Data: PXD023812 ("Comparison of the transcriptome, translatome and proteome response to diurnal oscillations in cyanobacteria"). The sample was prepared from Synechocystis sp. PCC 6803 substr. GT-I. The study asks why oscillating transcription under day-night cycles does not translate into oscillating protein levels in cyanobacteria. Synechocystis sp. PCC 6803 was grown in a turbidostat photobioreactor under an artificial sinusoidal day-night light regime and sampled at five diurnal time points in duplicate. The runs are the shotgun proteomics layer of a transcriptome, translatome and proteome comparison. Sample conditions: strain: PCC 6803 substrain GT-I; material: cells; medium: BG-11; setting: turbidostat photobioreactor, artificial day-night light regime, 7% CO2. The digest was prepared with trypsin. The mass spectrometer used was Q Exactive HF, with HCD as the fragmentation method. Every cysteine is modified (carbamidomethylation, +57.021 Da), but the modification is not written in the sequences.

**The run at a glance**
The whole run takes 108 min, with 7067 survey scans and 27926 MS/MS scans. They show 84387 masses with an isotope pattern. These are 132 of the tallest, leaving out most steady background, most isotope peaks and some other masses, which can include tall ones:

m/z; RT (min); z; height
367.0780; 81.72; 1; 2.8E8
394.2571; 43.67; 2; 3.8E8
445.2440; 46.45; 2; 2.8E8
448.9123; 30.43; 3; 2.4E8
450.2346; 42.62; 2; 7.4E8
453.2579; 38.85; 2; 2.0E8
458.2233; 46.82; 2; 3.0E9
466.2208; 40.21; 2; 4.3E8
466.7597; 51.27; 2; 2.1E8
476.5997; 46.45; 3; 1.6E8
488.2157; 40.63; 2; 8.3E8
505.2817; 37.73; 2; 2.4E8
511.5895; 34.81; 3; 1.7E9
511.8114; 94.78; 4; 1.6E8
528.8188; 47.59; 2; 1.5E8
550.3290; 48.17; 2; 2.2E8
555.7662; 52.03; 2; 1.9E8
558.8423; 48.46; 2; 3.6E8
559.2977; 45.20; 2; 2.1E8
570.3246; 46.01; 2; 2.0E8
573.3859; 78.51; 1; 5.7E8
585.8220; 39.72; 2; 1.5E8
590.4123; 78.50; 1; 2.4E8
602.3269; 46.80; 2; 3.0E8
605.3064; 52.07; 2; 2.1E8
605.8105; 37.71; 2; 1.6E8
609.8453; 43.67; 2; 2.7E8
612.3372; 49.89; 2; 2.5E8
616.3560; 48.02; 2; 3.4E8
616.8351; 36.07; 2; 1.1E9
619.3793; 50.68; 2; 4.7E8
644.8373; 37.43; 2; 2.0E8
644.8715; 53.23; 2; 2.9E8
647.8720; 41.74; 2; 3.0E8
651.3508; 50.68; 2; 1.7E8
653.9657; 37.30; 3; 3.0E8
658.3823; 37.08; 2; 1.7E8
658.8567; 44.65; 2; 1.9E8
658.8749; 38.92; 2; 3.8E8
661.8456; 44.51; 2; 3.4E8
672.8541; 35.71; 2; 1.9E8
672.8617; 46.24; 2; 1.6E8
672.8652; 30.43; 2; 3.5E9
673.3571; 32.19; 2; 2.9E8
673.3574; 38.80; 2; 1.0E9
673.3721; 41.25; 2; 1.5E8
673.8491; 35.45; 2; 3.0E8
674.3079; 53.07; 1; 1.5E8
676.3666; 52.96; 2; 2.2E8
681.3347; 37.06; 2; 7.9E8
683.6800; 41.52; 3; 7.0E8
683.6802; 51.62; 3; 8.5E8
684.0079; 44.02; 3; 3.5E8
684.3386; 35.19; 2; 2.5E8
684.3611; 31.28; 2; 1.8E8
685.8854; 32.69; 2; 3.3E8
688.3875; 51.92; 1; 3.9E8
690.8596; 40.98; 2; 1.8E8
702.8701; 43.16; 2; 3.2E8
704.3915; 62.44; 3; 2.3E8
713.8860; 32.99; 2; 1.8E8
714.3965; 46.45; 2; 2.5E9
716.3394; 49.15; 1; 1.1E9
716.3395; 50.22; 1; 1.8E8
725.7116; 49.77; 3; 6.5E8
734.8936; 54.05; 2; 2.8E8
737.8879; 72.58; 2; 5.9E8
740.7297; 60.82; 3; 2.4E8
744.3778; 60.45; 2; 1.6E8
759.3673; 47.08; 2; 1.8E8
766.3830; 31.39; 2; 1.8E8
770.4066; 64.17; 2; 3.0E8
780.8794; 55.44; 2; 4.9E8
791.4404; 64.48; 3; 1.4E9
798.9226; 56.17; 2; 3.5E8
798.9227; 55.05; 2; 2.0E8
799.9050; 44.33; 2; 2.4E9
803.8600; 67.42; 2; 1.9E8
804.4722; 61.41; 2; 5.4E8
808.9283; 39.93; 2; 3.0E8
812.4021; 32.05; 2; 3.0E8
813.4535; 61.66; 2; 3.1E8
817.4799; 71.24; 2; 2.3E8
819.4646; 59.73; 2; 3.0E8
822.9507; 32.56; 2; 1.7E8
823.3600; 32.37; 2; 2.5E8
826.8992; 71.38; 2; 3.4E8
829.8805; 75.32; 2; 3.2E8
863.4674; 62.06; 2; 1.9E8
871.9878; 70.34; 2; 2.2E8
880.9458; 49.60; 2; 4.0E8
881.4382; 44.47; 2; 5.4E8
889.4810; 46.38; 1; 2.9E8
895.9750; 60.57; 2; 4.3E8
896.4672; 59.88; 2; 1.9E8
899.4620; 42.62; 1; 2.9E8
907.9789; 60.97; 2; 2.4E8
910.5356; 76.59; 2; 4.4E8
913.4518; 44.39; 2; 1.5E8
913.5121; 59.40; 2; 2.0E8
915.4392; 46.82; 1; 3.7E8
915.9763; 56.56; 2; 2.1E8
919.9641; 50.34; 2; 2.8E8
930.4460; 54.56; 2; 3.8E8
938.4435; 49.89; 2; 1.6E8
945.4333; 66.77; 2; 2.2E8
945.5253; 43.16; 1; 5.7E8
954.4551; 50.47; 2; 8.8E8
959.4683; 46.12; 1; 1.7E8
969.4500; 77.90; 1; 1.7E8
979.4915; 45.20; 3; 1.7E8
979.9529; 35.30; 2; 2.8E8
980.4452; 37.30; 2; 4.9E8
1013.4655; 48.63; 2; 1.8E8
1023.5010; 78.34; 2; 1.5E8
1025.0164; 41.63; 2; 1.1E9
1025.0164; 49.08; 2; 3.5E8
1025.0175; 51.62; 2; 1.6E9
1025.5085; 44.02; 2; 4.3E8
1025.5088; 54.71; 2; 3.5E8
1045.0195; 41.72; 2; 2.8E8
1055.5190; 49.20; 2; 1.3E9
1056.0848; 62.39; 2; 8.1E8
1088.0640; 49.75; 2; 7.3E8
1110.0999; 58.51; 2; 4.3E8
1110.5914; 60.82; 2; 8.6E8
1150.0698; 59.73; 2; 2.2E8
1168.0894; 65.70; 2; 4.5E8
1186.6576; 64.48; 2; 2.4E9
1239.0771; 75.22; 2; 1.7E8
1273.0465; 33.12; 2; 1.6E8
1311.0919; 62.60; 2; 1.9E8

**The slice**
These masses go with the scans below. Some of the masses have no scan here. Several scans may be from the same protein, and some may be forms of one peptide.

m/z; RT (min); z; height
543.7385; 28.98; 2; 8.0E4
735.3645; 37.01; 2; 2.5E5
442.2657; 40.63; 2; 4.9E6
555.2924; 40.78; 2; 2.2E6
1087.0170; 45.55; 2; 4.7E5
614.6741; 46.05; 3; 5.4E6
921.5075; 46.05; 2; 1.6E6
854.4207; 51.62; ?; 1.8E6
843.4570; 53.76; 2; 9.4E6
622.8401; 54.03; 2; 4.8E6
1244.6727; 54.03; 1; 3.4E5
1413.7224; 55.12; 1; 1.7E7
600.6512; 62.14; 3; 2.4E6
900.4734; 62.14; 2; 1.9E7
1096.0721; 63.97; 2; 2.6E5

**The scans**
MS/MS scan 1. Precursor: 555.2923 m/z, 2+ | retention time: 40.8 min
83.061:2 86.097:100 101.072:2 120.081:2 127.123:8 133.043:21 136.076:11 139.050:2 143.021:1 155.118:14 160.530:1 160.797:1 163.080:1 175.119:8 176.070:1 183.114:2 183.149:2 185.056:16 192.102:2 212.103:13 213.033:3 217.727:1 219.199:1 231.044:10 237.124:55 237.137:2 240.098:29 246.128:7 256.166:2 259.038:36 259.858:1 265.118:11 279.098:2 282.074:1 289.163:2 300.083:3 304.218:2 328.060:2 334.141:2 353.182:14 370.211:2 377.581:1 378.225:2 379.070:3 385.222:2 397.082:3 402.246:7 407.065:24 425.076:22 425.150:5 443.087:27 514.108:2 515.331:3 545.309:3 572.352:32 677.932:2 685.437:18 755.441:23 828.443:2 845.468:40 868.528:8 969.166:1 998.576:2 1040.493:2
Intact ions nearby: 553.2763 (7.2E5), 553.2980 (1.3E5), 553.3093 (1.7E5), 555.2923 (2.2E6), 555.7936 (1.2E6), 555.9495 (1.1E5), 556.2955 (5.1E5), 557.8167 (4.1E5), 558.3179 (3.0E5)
Fragment assignments:
175.119  y1 +R
289.163  y2 +N
402.246  y3 +I
515.331  y4 +L
572.352  y5 +G
685.437  y6 +L
845.468  y7 +C
265.118  b2 +TY
425.150  b3 +C
385.222  y3-NH3
828.443  y7-NH3
237.124  a2
86.097  L/I immonium
133.043  C(cam) immonium
136.076  Y immonium
Potential peptides:
* TYCLGLINR [near certain, 99%]
Source protein: Sll0069 protein (sll0069, Q55137)

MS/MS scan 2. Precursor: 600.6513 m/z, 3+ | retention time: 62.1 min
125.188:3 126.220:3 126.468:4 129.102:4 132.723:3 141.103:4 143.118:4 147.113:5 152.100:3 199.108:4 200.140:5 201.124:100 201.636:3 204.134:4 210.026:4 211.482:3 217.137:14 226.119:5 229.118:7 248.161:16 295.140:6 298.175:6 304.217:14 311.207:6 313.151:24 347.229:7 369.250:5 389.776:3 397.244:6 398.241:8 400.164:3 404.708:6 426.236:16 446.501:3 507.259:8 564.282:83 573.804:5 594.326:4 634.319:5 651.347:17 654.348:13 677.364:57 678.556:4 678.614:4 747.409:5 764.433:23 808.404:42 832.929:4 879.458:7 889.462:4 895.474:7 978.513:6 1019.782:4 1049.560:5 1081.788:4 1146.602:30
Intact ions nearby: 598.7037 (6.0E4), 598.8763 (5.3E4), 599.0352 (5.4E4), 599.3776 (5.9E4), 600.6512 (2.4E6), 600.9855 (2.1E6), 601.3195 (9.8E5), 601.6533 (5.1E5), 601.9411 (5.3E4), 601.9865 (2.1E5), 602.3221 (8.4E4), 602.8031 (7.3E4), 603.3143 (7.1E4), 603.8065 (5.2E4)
Fragment assignments:
147.113  y1 +K
248.161  y2 +T
347.229  y3 +V
507.259  y4 +C
564.282  y5 +G
677.364  y6 +L
808.404  y7 +M
404.708  y7 2+
978.513  y9 +GL
1049.560  y10 +A
1146.602  y11 +P
573.804  y11 2+
229.118  b2 +DL
654.348  b6
879.458  b9 +PAG
129.102  y1-H2O
201.124  a2
298.175  a3
199.108  internal PT
226.119  internal PAG
295.140  internal PTN-H2O
313.151  internal PTN
426.236  internal LPTN
594.326  internal PTNLPA
Potential peptides:
* DLPTNLPAGLMLGCVTK [near certain, 99%]
Source protein: Porphobilinogen deaminase (hemC, P73660)

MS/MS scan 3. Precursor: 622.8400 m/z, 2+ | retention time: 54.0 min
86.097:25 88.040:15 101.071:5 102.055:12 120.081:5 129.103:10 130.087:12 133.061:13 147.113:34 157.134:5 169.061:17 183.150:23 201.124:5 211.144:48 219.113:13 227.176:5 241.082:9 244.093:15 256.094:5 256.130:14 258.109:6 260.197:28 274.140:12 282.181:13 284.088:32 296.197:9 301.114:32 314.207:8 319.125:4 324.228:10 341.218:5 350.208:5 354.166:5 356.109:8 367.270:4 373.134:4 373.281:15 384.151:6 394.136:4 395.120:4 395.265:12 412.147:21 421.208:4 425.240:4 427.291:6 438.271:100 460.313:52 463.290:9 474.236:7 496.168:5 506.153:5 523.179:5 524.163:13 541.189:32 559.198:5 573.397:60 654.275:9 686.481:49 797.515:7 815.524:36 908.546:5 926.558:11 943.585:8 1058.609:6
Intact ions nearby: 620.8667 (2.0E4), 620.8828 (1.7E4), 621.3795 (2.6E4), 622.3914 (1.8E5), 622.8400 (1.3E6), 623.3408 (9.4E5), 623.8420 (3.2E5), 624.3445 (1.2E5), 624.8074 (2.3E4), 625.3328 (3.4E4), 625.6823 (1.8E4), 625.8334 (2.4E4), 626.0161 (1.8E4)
Fragment assignments:
147.113  y1 +K
260.197  y2 +L
373.281  y3 +L
460.313  y4 +S
573.397  y5 +L
686.481  y6 +I
815.524  y7 +E
943.585  y8 +Q
1058.609  y9 +D
559.198  b5
129.103  y1-H2O
130.087  y1-NH3
797.515  y7-H2O
926.558  y8-NH3
463.290  y8-H2O 2+
169.061  b2-H2O
284.088  b3-H2O
412.147  b4-H2O
541.189  b5-H2O
654.275  b6-H2O
102.055  a1
201.124  internal LS
227.176  internal IL
244.093  internal DQ
258.109  internal QE
296.197  internal ILS-H2O
301.114  internal GDQ
314.207  internal ILS
373.134  internal DQE
427.291  internal ILSL
86.097  L/I immonium
88.040  D immonium
101.071  Q immonium
Potential peptides:
* EGDQEILSLLK [near certain, 99%]
Source protein: Porphobilinogen deaminase (hemC, P73660)

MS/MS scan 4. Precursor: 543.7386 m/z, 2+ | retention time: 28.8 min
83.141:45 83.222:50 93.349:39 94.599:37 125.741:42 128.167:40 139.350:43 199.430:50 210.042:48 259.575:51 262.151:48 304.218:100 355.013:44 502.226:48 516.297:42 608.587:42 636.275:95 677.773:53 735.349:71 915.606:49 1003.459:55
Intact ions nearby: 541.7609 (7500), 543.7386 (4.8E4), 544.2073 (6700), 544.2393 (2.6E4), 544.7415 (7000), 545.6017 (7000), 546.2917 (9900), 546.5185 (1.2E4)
Fragment assignments:
262.151  y2 +SR
636.275  y6
735.349  y7 +V
Potential peptides:
* FGM(+15.99)VMGADSR [very likely, 90%]
Source protein: Sll0069 protein (sll0069, Q55137)

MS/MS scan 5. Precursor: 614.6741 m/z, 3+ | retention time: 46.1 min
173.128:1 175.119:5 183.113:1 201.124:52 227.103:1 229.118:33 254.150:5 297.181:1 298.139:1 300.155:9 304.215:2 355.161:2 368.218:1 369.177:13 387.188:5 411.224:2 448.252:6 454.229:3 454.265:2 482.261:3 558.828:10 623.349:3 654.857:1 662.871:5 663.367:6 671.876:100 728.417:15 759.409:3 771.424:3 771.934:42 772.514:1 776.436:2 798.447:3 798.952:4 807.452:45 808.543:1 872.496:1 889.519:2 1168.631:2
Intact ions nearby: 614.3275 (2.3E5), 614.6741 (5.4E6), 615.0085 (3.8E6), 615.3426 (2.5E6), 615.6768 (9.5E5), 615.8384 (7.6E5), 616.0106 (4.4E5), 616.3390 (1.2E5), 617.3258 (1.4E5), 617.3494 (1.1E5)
Fragment assignments:
175.119  y1 +R
776.436  y7
889.519  y8 +I
558.828  y11 2+ +GAV
623.349  y12 2+ +E
671.876  y13 2+ +P
728.417  y14 2+ +L
771.934  y15 2+ +S
807.452  y16 2+ +A
229.118  b2 +DL
300.155  b3 +A
387.188  b4 +S
759.409  y7-NH3
872.496  y8-NH3
662.871  y13-H2O 2+
663.367  y13-NH3 2+
798.447  y16-H2O 2+
369.177  b4-H2O
482.261  b5-H2O
201.124  a2
227.103  internal PE
355.161  internal PEGA
454.229  internal PEGAV
798.952  y16-H2O 2+ isotope
Potential peptides:
* DLASLPEGAVIGTSSLRR [near certain, 99%]
Source protein: Porphobilinogen deaminase (hemC, P73660)

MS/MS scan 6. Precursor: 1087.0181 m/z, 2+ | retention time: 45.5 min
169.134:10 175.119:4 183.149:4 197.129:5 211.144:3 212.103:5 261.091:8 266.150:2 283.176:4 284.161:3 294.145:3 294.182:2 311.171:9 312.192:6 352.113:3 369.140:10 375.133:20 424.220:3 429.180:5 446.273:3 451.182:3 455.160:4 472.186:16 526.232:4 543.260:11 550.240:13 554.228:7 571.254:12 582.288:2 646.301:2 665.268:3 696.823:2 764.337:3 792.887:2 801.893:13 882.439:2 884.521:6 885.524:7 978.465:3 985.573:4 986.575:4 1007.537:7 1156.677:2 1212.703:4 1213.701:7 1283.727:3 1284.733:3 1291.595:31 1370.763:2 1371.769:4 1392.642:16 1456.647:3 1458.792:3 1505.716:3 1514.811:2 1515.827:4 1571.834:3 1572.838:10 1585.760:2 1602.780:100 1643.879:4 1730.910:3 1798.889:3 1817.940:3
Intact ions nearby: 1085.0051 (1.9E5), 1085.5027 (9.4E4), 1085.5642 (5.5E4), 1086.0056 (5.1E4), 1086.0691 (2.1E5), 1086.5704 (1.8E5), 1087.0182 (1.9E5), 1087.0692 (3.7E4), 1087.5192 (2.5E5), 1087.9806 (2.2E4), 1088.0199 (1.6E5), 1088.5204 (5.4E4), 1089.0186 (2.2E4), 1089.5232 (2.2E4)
Fragment assignments:
175.119  y1 +R
550.240  y4 +SCQ
665.268  y5 +D
764.337  y6 +V
978.465  y8 +TI
1291.595  y11 +PSE
646.301  y11 2+
1392.642  y12 +T
696.823  y12 2+
1505.716  y13 +I
1602.780  y14 +P
801.893  y14 2+
1798.889  y16 +PV
261.091  b2 +ME
375.133  b3 +N
472.186  b4 +P
571.254  b5 +V
882.439  b8 +PIT
1585.760  y14-NH3
792.887  y14-H2O 2+
455.160  b4-NH3
554.228  b5-NH3
543.260  a5
169.134  internal PV-CO
183.149  internal PI-CO
197.129  internal PV
211.144  internal PI
212.103  internal NP
294.182  internal PVP
311.171  internal NPV
312.192  internal PIT
Potential peptides:
* MENPVPITPSETIVDSCQR [near certain, 99%]
Source protein: Sll1584 protein (sll1584, P73195)
Probably co-isolated: SAPVSSAGGSSAGGLTPEVIATVR, 2+, precursor 1086.07. Ions: y4 446.273, y8 884.521, y9 985.573, y12 1212.703, y13 1283.727, y14 1370.763, y16 1514.811, y17 1571.834

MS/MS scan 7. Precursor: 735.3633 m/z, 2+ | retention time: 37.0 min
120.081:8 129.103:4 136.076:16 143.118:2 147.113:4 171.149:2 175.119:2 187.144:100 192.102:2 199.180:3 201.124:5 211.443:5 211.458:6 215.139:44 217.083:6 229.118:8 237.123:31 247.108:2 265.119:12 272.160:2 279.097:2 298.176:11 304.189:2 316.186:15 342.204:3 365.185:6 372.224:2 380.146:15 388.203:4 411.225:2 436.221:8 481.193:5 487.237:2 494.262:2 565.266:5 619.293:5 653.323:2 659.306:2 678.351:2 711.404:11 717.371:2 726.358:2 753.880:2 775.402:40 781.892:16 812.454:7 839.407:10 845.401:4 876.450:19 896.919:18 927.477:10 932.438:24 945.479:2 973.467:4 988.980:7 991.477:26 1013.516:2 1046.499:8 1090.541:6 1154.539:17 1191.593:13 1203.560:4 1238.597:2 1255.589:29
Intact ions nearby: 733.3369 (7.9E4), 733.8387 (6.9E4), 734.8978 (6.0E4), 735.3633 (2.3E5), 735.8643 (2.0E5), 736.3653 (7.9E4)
Fragment assignments:
147.113  y1 +K
365.185  y3 +M(+15.99)A
436.221  y4 +A
565.266  y5 +E
678.351  y6 +L
775.402  y7 +P
388.203  y7 2+
876.450  y8 +T
991.477  y9 +D
1154.539  y10 +Y
1255.589  y11 +T
215.139  b2 +TI
316.186  b3 +T
129.103  y1-H2O
201.124  y2-NH3
372.224  y4-CH4SO
711.404  y7-CH4SO
812.454  y8-CH4SO
927.477  y9-CH4SO
973.467  y9-H2O
487.237  y9-H2O 2+
1090.541  y10-CH4SO
1191.593  y11-CH4SO
619.293  y11-H2O 2+
298.176  b3-H2O
187.144  a2
726.358  p-H2O 2+
217.083  internal DT
237.123  internal TY-CO
247.108  internal TY-H2O
265.119  internal TY
279.097  internal YD
380.146  internal TYD
411.225  internal PLEA
481.193  internal TYDT
136.076  Y immonium
Potential peptides:
* TITYDTPLEAM(+15.99)AK [near certain, 99%]
Source protein: Sll0069 protein (sll0069, Q55137)

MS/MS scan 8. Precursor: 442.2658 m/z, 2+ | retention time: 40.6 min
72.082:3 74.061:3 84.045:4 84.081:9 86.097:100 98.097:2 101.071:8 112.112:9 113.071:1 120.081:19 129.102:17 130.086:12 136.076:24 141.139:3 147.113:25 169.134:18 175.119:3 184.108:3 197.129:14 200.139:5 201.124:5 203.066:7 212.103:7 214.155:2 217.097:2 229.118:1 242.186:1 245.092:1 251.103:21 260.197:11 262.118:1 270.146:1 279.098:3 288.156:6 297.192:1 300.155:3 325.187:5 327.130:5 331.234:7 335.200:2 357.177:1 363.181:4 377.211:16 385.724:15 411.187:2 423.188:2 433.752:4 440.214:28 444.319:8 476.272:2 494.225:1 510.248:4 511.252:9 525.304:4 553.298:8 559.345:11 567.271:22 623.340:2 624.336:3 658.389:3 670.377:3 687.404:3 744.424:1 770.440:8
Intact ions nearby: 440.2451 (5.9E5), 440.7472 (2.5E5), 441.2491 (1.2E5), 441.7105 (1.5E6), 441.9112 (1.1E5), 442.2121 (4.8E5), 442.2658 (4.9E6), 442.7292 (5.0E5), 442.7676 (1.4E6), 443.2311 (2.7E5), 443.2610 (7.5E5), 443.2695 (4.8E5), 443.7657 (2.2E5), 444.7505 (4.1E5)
Fragment assignments:
147.113  y1 +K
260.197  y2 +L
331.234  y3 +A
444.319  y4 +L
559.345  y5 +D
687.404  y6 +Q
744.424  y7 +G
197.129  b2 +(+26.02)-LG
325.187  b3 +Q
440.214  b4 +D
553.298  b5 +L
624.336  b6 +A
129.102  y1-H2O
130.086  y1-NH3
242.186  y2-H2O
670.377  y6-NH3
335.200  y6-H2O 2+
423.188  b4-NH3
112.112  a1
169.134  a2
297.192  a3
525.304  a5
433.752  p-NH3 2+
201.124  internal DL-CO
229.118  internal DL
300.155  internal DLA
357.177  internal QDL
84.045  Q-NH3 immonium
84.081  K-NH3 immonium
86.097  L/I immonium
101.071  Q immonium
Potential peptides:
* (+26.02)-LGQDLALK [likely, 80%]
Source protein: Porphobilinogen deaminase (hemC, P73660), if the peptide is right

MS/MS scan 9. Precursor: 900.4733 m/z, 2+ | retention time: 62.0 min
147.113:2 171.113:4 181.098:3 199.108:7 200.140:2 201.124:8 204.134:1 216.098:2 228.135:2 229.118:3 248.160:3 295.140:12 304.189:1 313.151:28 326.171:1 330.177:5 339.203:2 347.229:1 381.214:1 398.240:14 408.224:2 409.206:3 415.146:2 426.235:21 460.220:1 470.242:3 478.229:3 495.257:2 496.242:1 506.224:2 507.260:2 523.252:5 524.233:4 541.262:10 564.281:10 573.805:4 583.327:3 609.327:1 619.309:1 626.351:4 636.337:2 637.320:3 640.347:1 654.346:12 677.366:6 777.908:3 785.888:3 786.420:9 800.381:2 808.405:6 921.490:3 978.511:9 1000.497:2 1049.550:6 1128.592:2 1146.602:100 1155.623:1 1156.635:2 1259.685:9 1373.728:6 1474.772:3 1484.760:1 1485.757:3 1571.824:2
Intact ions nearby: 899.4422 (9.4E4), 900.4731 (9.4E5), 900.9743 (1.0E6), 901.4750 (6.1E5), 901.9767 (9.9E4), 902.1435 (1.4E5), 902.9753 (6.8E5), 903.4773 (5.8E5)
The same neutral mass as scan 2, in a different charge state and at about the same time. Shared peaks include scan 2's y4, y5, y6, y7, y9, y10, y11 and y11 2+.
Fragment assignments:
147.113  y1 +K
248.160  y2 +T
347.229  y3 +V
507.260  y4 +C
564.281  y5 +G
677.366  y6 +L
808.405  y7 +M
921.490  y8 +L
978.511  y9 +G
1049.550  y10 +A
1146.602  y11 +P
573.805  y11 2+
1259.685  y12 +L
1373.728  y13 +N
1474.772  y14 +T
1571.824  y15 +P
786.420  y15 2+
229.118  b2 +DL
326.171  b3 +P
541.262  b5 +TN
654.346  b6 +L
1128.592  y11-H2O
777.908  y15-NH3 2+
409.206  b4-H2O
523.252  b5-H2O
524.233  b5-NH3
636.337  b6-H2O
637.320  b6-NH3
201.124  a2
626.351  a6
171.113  internal GL
181.098  internal PT-H2O
199.108  internal PT
200.140  internal NL-CO
216.098  internal TN
228.135  internal NL
295.140  internal PTN-H2O
313.151  internal PTN
339.203  internal LPAG
426.235  internal LPTN
470.242  internal PAGLM
583.327  internal PAGLML
Potential peptides:
* DLPTNLPAGLMLGCVTK [near certain, 99%]
Source protein: Porphobilinogen deaminase (hemC, P73660)

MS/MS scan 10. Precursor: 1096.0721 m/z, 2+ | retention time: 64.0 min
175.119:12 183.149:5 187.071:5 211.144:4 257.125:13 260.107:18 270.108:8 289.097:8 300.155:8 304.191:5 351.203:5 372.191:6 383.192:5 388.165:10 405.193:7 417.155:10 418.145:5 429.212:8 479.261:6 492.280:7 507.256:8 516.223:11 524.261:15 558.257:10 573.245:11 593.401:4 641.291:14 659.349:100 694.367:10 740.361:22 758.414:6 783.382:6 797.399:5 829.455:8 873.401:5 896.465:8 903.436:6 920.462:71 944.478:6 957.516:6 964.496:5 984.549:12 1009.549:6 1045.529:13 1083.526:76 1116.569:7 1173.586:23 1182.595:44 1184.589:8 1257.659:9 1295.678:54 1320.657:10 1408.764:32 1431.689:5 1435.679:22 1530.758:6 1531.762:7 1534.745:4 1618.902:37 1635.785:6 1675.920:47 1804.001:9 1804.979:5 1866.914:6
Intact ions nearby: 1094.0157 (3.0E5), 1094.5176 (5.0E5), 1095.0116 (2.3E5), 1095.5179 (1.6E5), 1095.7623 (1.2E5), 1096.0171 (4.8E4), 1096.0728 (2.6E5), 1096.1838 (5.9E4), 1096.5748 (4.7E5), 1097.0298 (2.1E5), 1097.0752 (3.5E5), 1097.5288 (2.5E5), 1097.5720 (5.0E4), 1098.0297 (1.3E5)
Fragment assignments:
175.119  y1 +R
524.261  y3 +WY
694.367  y5 +GI
920.462  y7 +PE
1083.526  y8 +Y
1182.595  y9 +V
1295.678  y10 +L
1408.764  y11 +L
1618.902  y13 +PI
1675.920  y14 +G
260.107  b2 +VC
388.165  b3 +Q
516.223  b4 +Q
573.245  b5 +G
783.382  b7 +PI
896.465  b8 +L
1009.549  b9 +L
903.436  y7-NH3
829.455  y14-H2O 2+
957.516  y16-H2O 2+
183.149  internal PI-CO
187.071  internal EG
211.144  internal PI
257.125  internal QQ
289.097  internal CQ
300.155  internal EGI
417.155  internal CQQ
Potential peptides:
* VCQQGPILLVYPEGIWYR [near certain, 99%]
Source protein: Sll1584 protein (sll1584, P73195)

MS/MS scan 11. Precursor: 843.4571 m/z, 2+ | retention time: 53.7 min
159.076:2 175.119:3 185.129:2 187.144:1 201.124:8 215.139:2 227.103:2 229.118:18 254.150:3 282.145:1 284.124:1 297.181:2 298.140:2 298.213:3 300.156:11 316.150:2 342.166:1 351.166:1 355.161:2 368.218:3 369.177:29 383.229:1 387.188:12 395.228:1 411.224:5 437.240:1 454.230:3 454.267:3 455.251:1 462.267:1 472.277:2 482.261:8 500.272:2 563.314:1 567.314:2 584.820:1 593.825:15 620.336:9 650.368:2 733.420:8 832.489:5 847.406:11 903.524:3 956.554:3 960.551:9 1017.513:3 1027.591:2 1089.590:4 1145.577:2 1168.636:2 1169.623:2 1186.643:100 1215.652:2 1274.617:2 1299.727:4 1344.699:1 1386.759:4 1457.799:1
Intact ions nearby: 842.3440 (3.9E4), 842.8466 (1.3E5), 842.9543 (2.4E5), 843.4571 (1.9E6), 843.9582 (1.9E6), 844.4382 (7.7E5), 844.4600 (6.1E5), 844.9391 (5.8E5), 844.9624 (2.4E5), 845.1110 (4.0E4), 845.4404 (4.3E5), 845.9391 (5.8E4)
Compared with scan 5, the neutral mass is about 156.10 Da lighter. Shared peaks include scan 5's b2, b3, b4 and y1. Moved by the same mass, divided by the ion's charge: scan 5's y7 to 620.336 (y6 here), y8 to 733.420 (y7 here), y13 2+ to 593.825 (y12 2+ here), y14 2+ to 650.368 (y13 2+ here).
Fragment assignments:
175.119  y1 +R
462.267  y4 +SSL
563.314  y5 +T
620.336  y6 +G
733.420  y7 +I
832.489  y8 +V
903.524  y9 +A
960.551  y10 +G
1089.590  y11 +E
1186.643  y12 +P
593.825  y12 2+
1299.727  y13 +L
650.368  y13 2+
1386.759  y14 +S
1457.799  y15 +A
229.118  b2 +DL
300.156  b3 +A
387.188  b4 +S
500.272  b5 +L
1168.636  y12-H2O
1169.623  y12-NH3
584.820  y12-H2O 2+
282.145  b3-H2O
369.177  b4-H2O
482.261  b5-H2O
201.124  a2
472.277  a5
159.076  internal AS
185.129  internal LA
227.103  internal PE
284.124  internal PEG
355.161  internal PEGA
454.230  internal PEGAV
567.314  internal PEGAVI
Potential peptides:
* DLASLPEGAVIGTSSLR [near certain, 99%]
Source protein: Porphobilinogen deaminase (hemC, P73660)
Probably co-isolated: TLEEGMAGDNVGLLLR, 2+, precursor 844.43. Ions: b2 215.139, y9 956.554, y10 1027.591, y12 1215.652, y13 1344.699

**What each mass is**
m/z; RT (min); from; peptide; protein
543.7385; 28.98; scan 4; FGM(+15.99)VMGADSR; Sll0069 protein (Q55137)
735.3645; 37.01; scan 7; TITYDTPLEAM(+15.99)AK; Sll0069 protein (Q55137)
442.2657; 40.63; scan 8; (+26.02)-LGQDLALK (uncertain); hemC, if the peptide is right
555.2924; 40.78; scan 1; TYCLGLINR; Sll0069 protein (Q55137)
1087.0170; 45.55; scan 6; MENPVPITPSETIVDSCQR; Sll1584 protein (P73195)
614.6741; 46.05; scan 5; DLASLPEGAVIGTSSLRR; hemC
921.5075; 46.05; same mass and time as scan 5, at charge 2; DLASLPEGAVIGTSSLRR; hemC
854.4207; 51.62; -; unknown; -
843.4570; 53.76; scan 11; DLASLPEGAVIGTSSLR; hemC
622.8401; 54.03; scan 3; EGDQEILSLLK; hemC
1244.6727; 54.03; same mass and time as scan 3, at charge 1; EGDQEILSLLK; hemC
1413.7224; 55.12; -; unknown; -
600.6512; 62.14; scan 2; DLPTNLPAGLMLGCVTK; hemC
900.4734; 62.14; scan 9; DLPTNLPAGLMLGCVTK; hemC
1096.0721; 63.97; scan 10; VCQQGPILLVYPEGIWYR; Sll1584 protein (P73195)

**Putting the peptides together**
- Scans 1, 4 and 7: 3 peptides of Sll0069 protein (sll0069, Q55137). These scans cover residues 2-20 and 162-174 of its 256 residues.
- Scans 2, 3, 5, 9 and 11: 4 peptides of Porphobilinogen deaminase (hemC, P73660). These scans cover residues 88-104, 122-139 and 214-224 of its 320 residues. Scan 8 may belong here too.
- Scans 6 and 10: 2 peptides of Sll1584 protein (sll1584, P73195). These scans cover residues 1-19 and 83-100 of its 134 residues.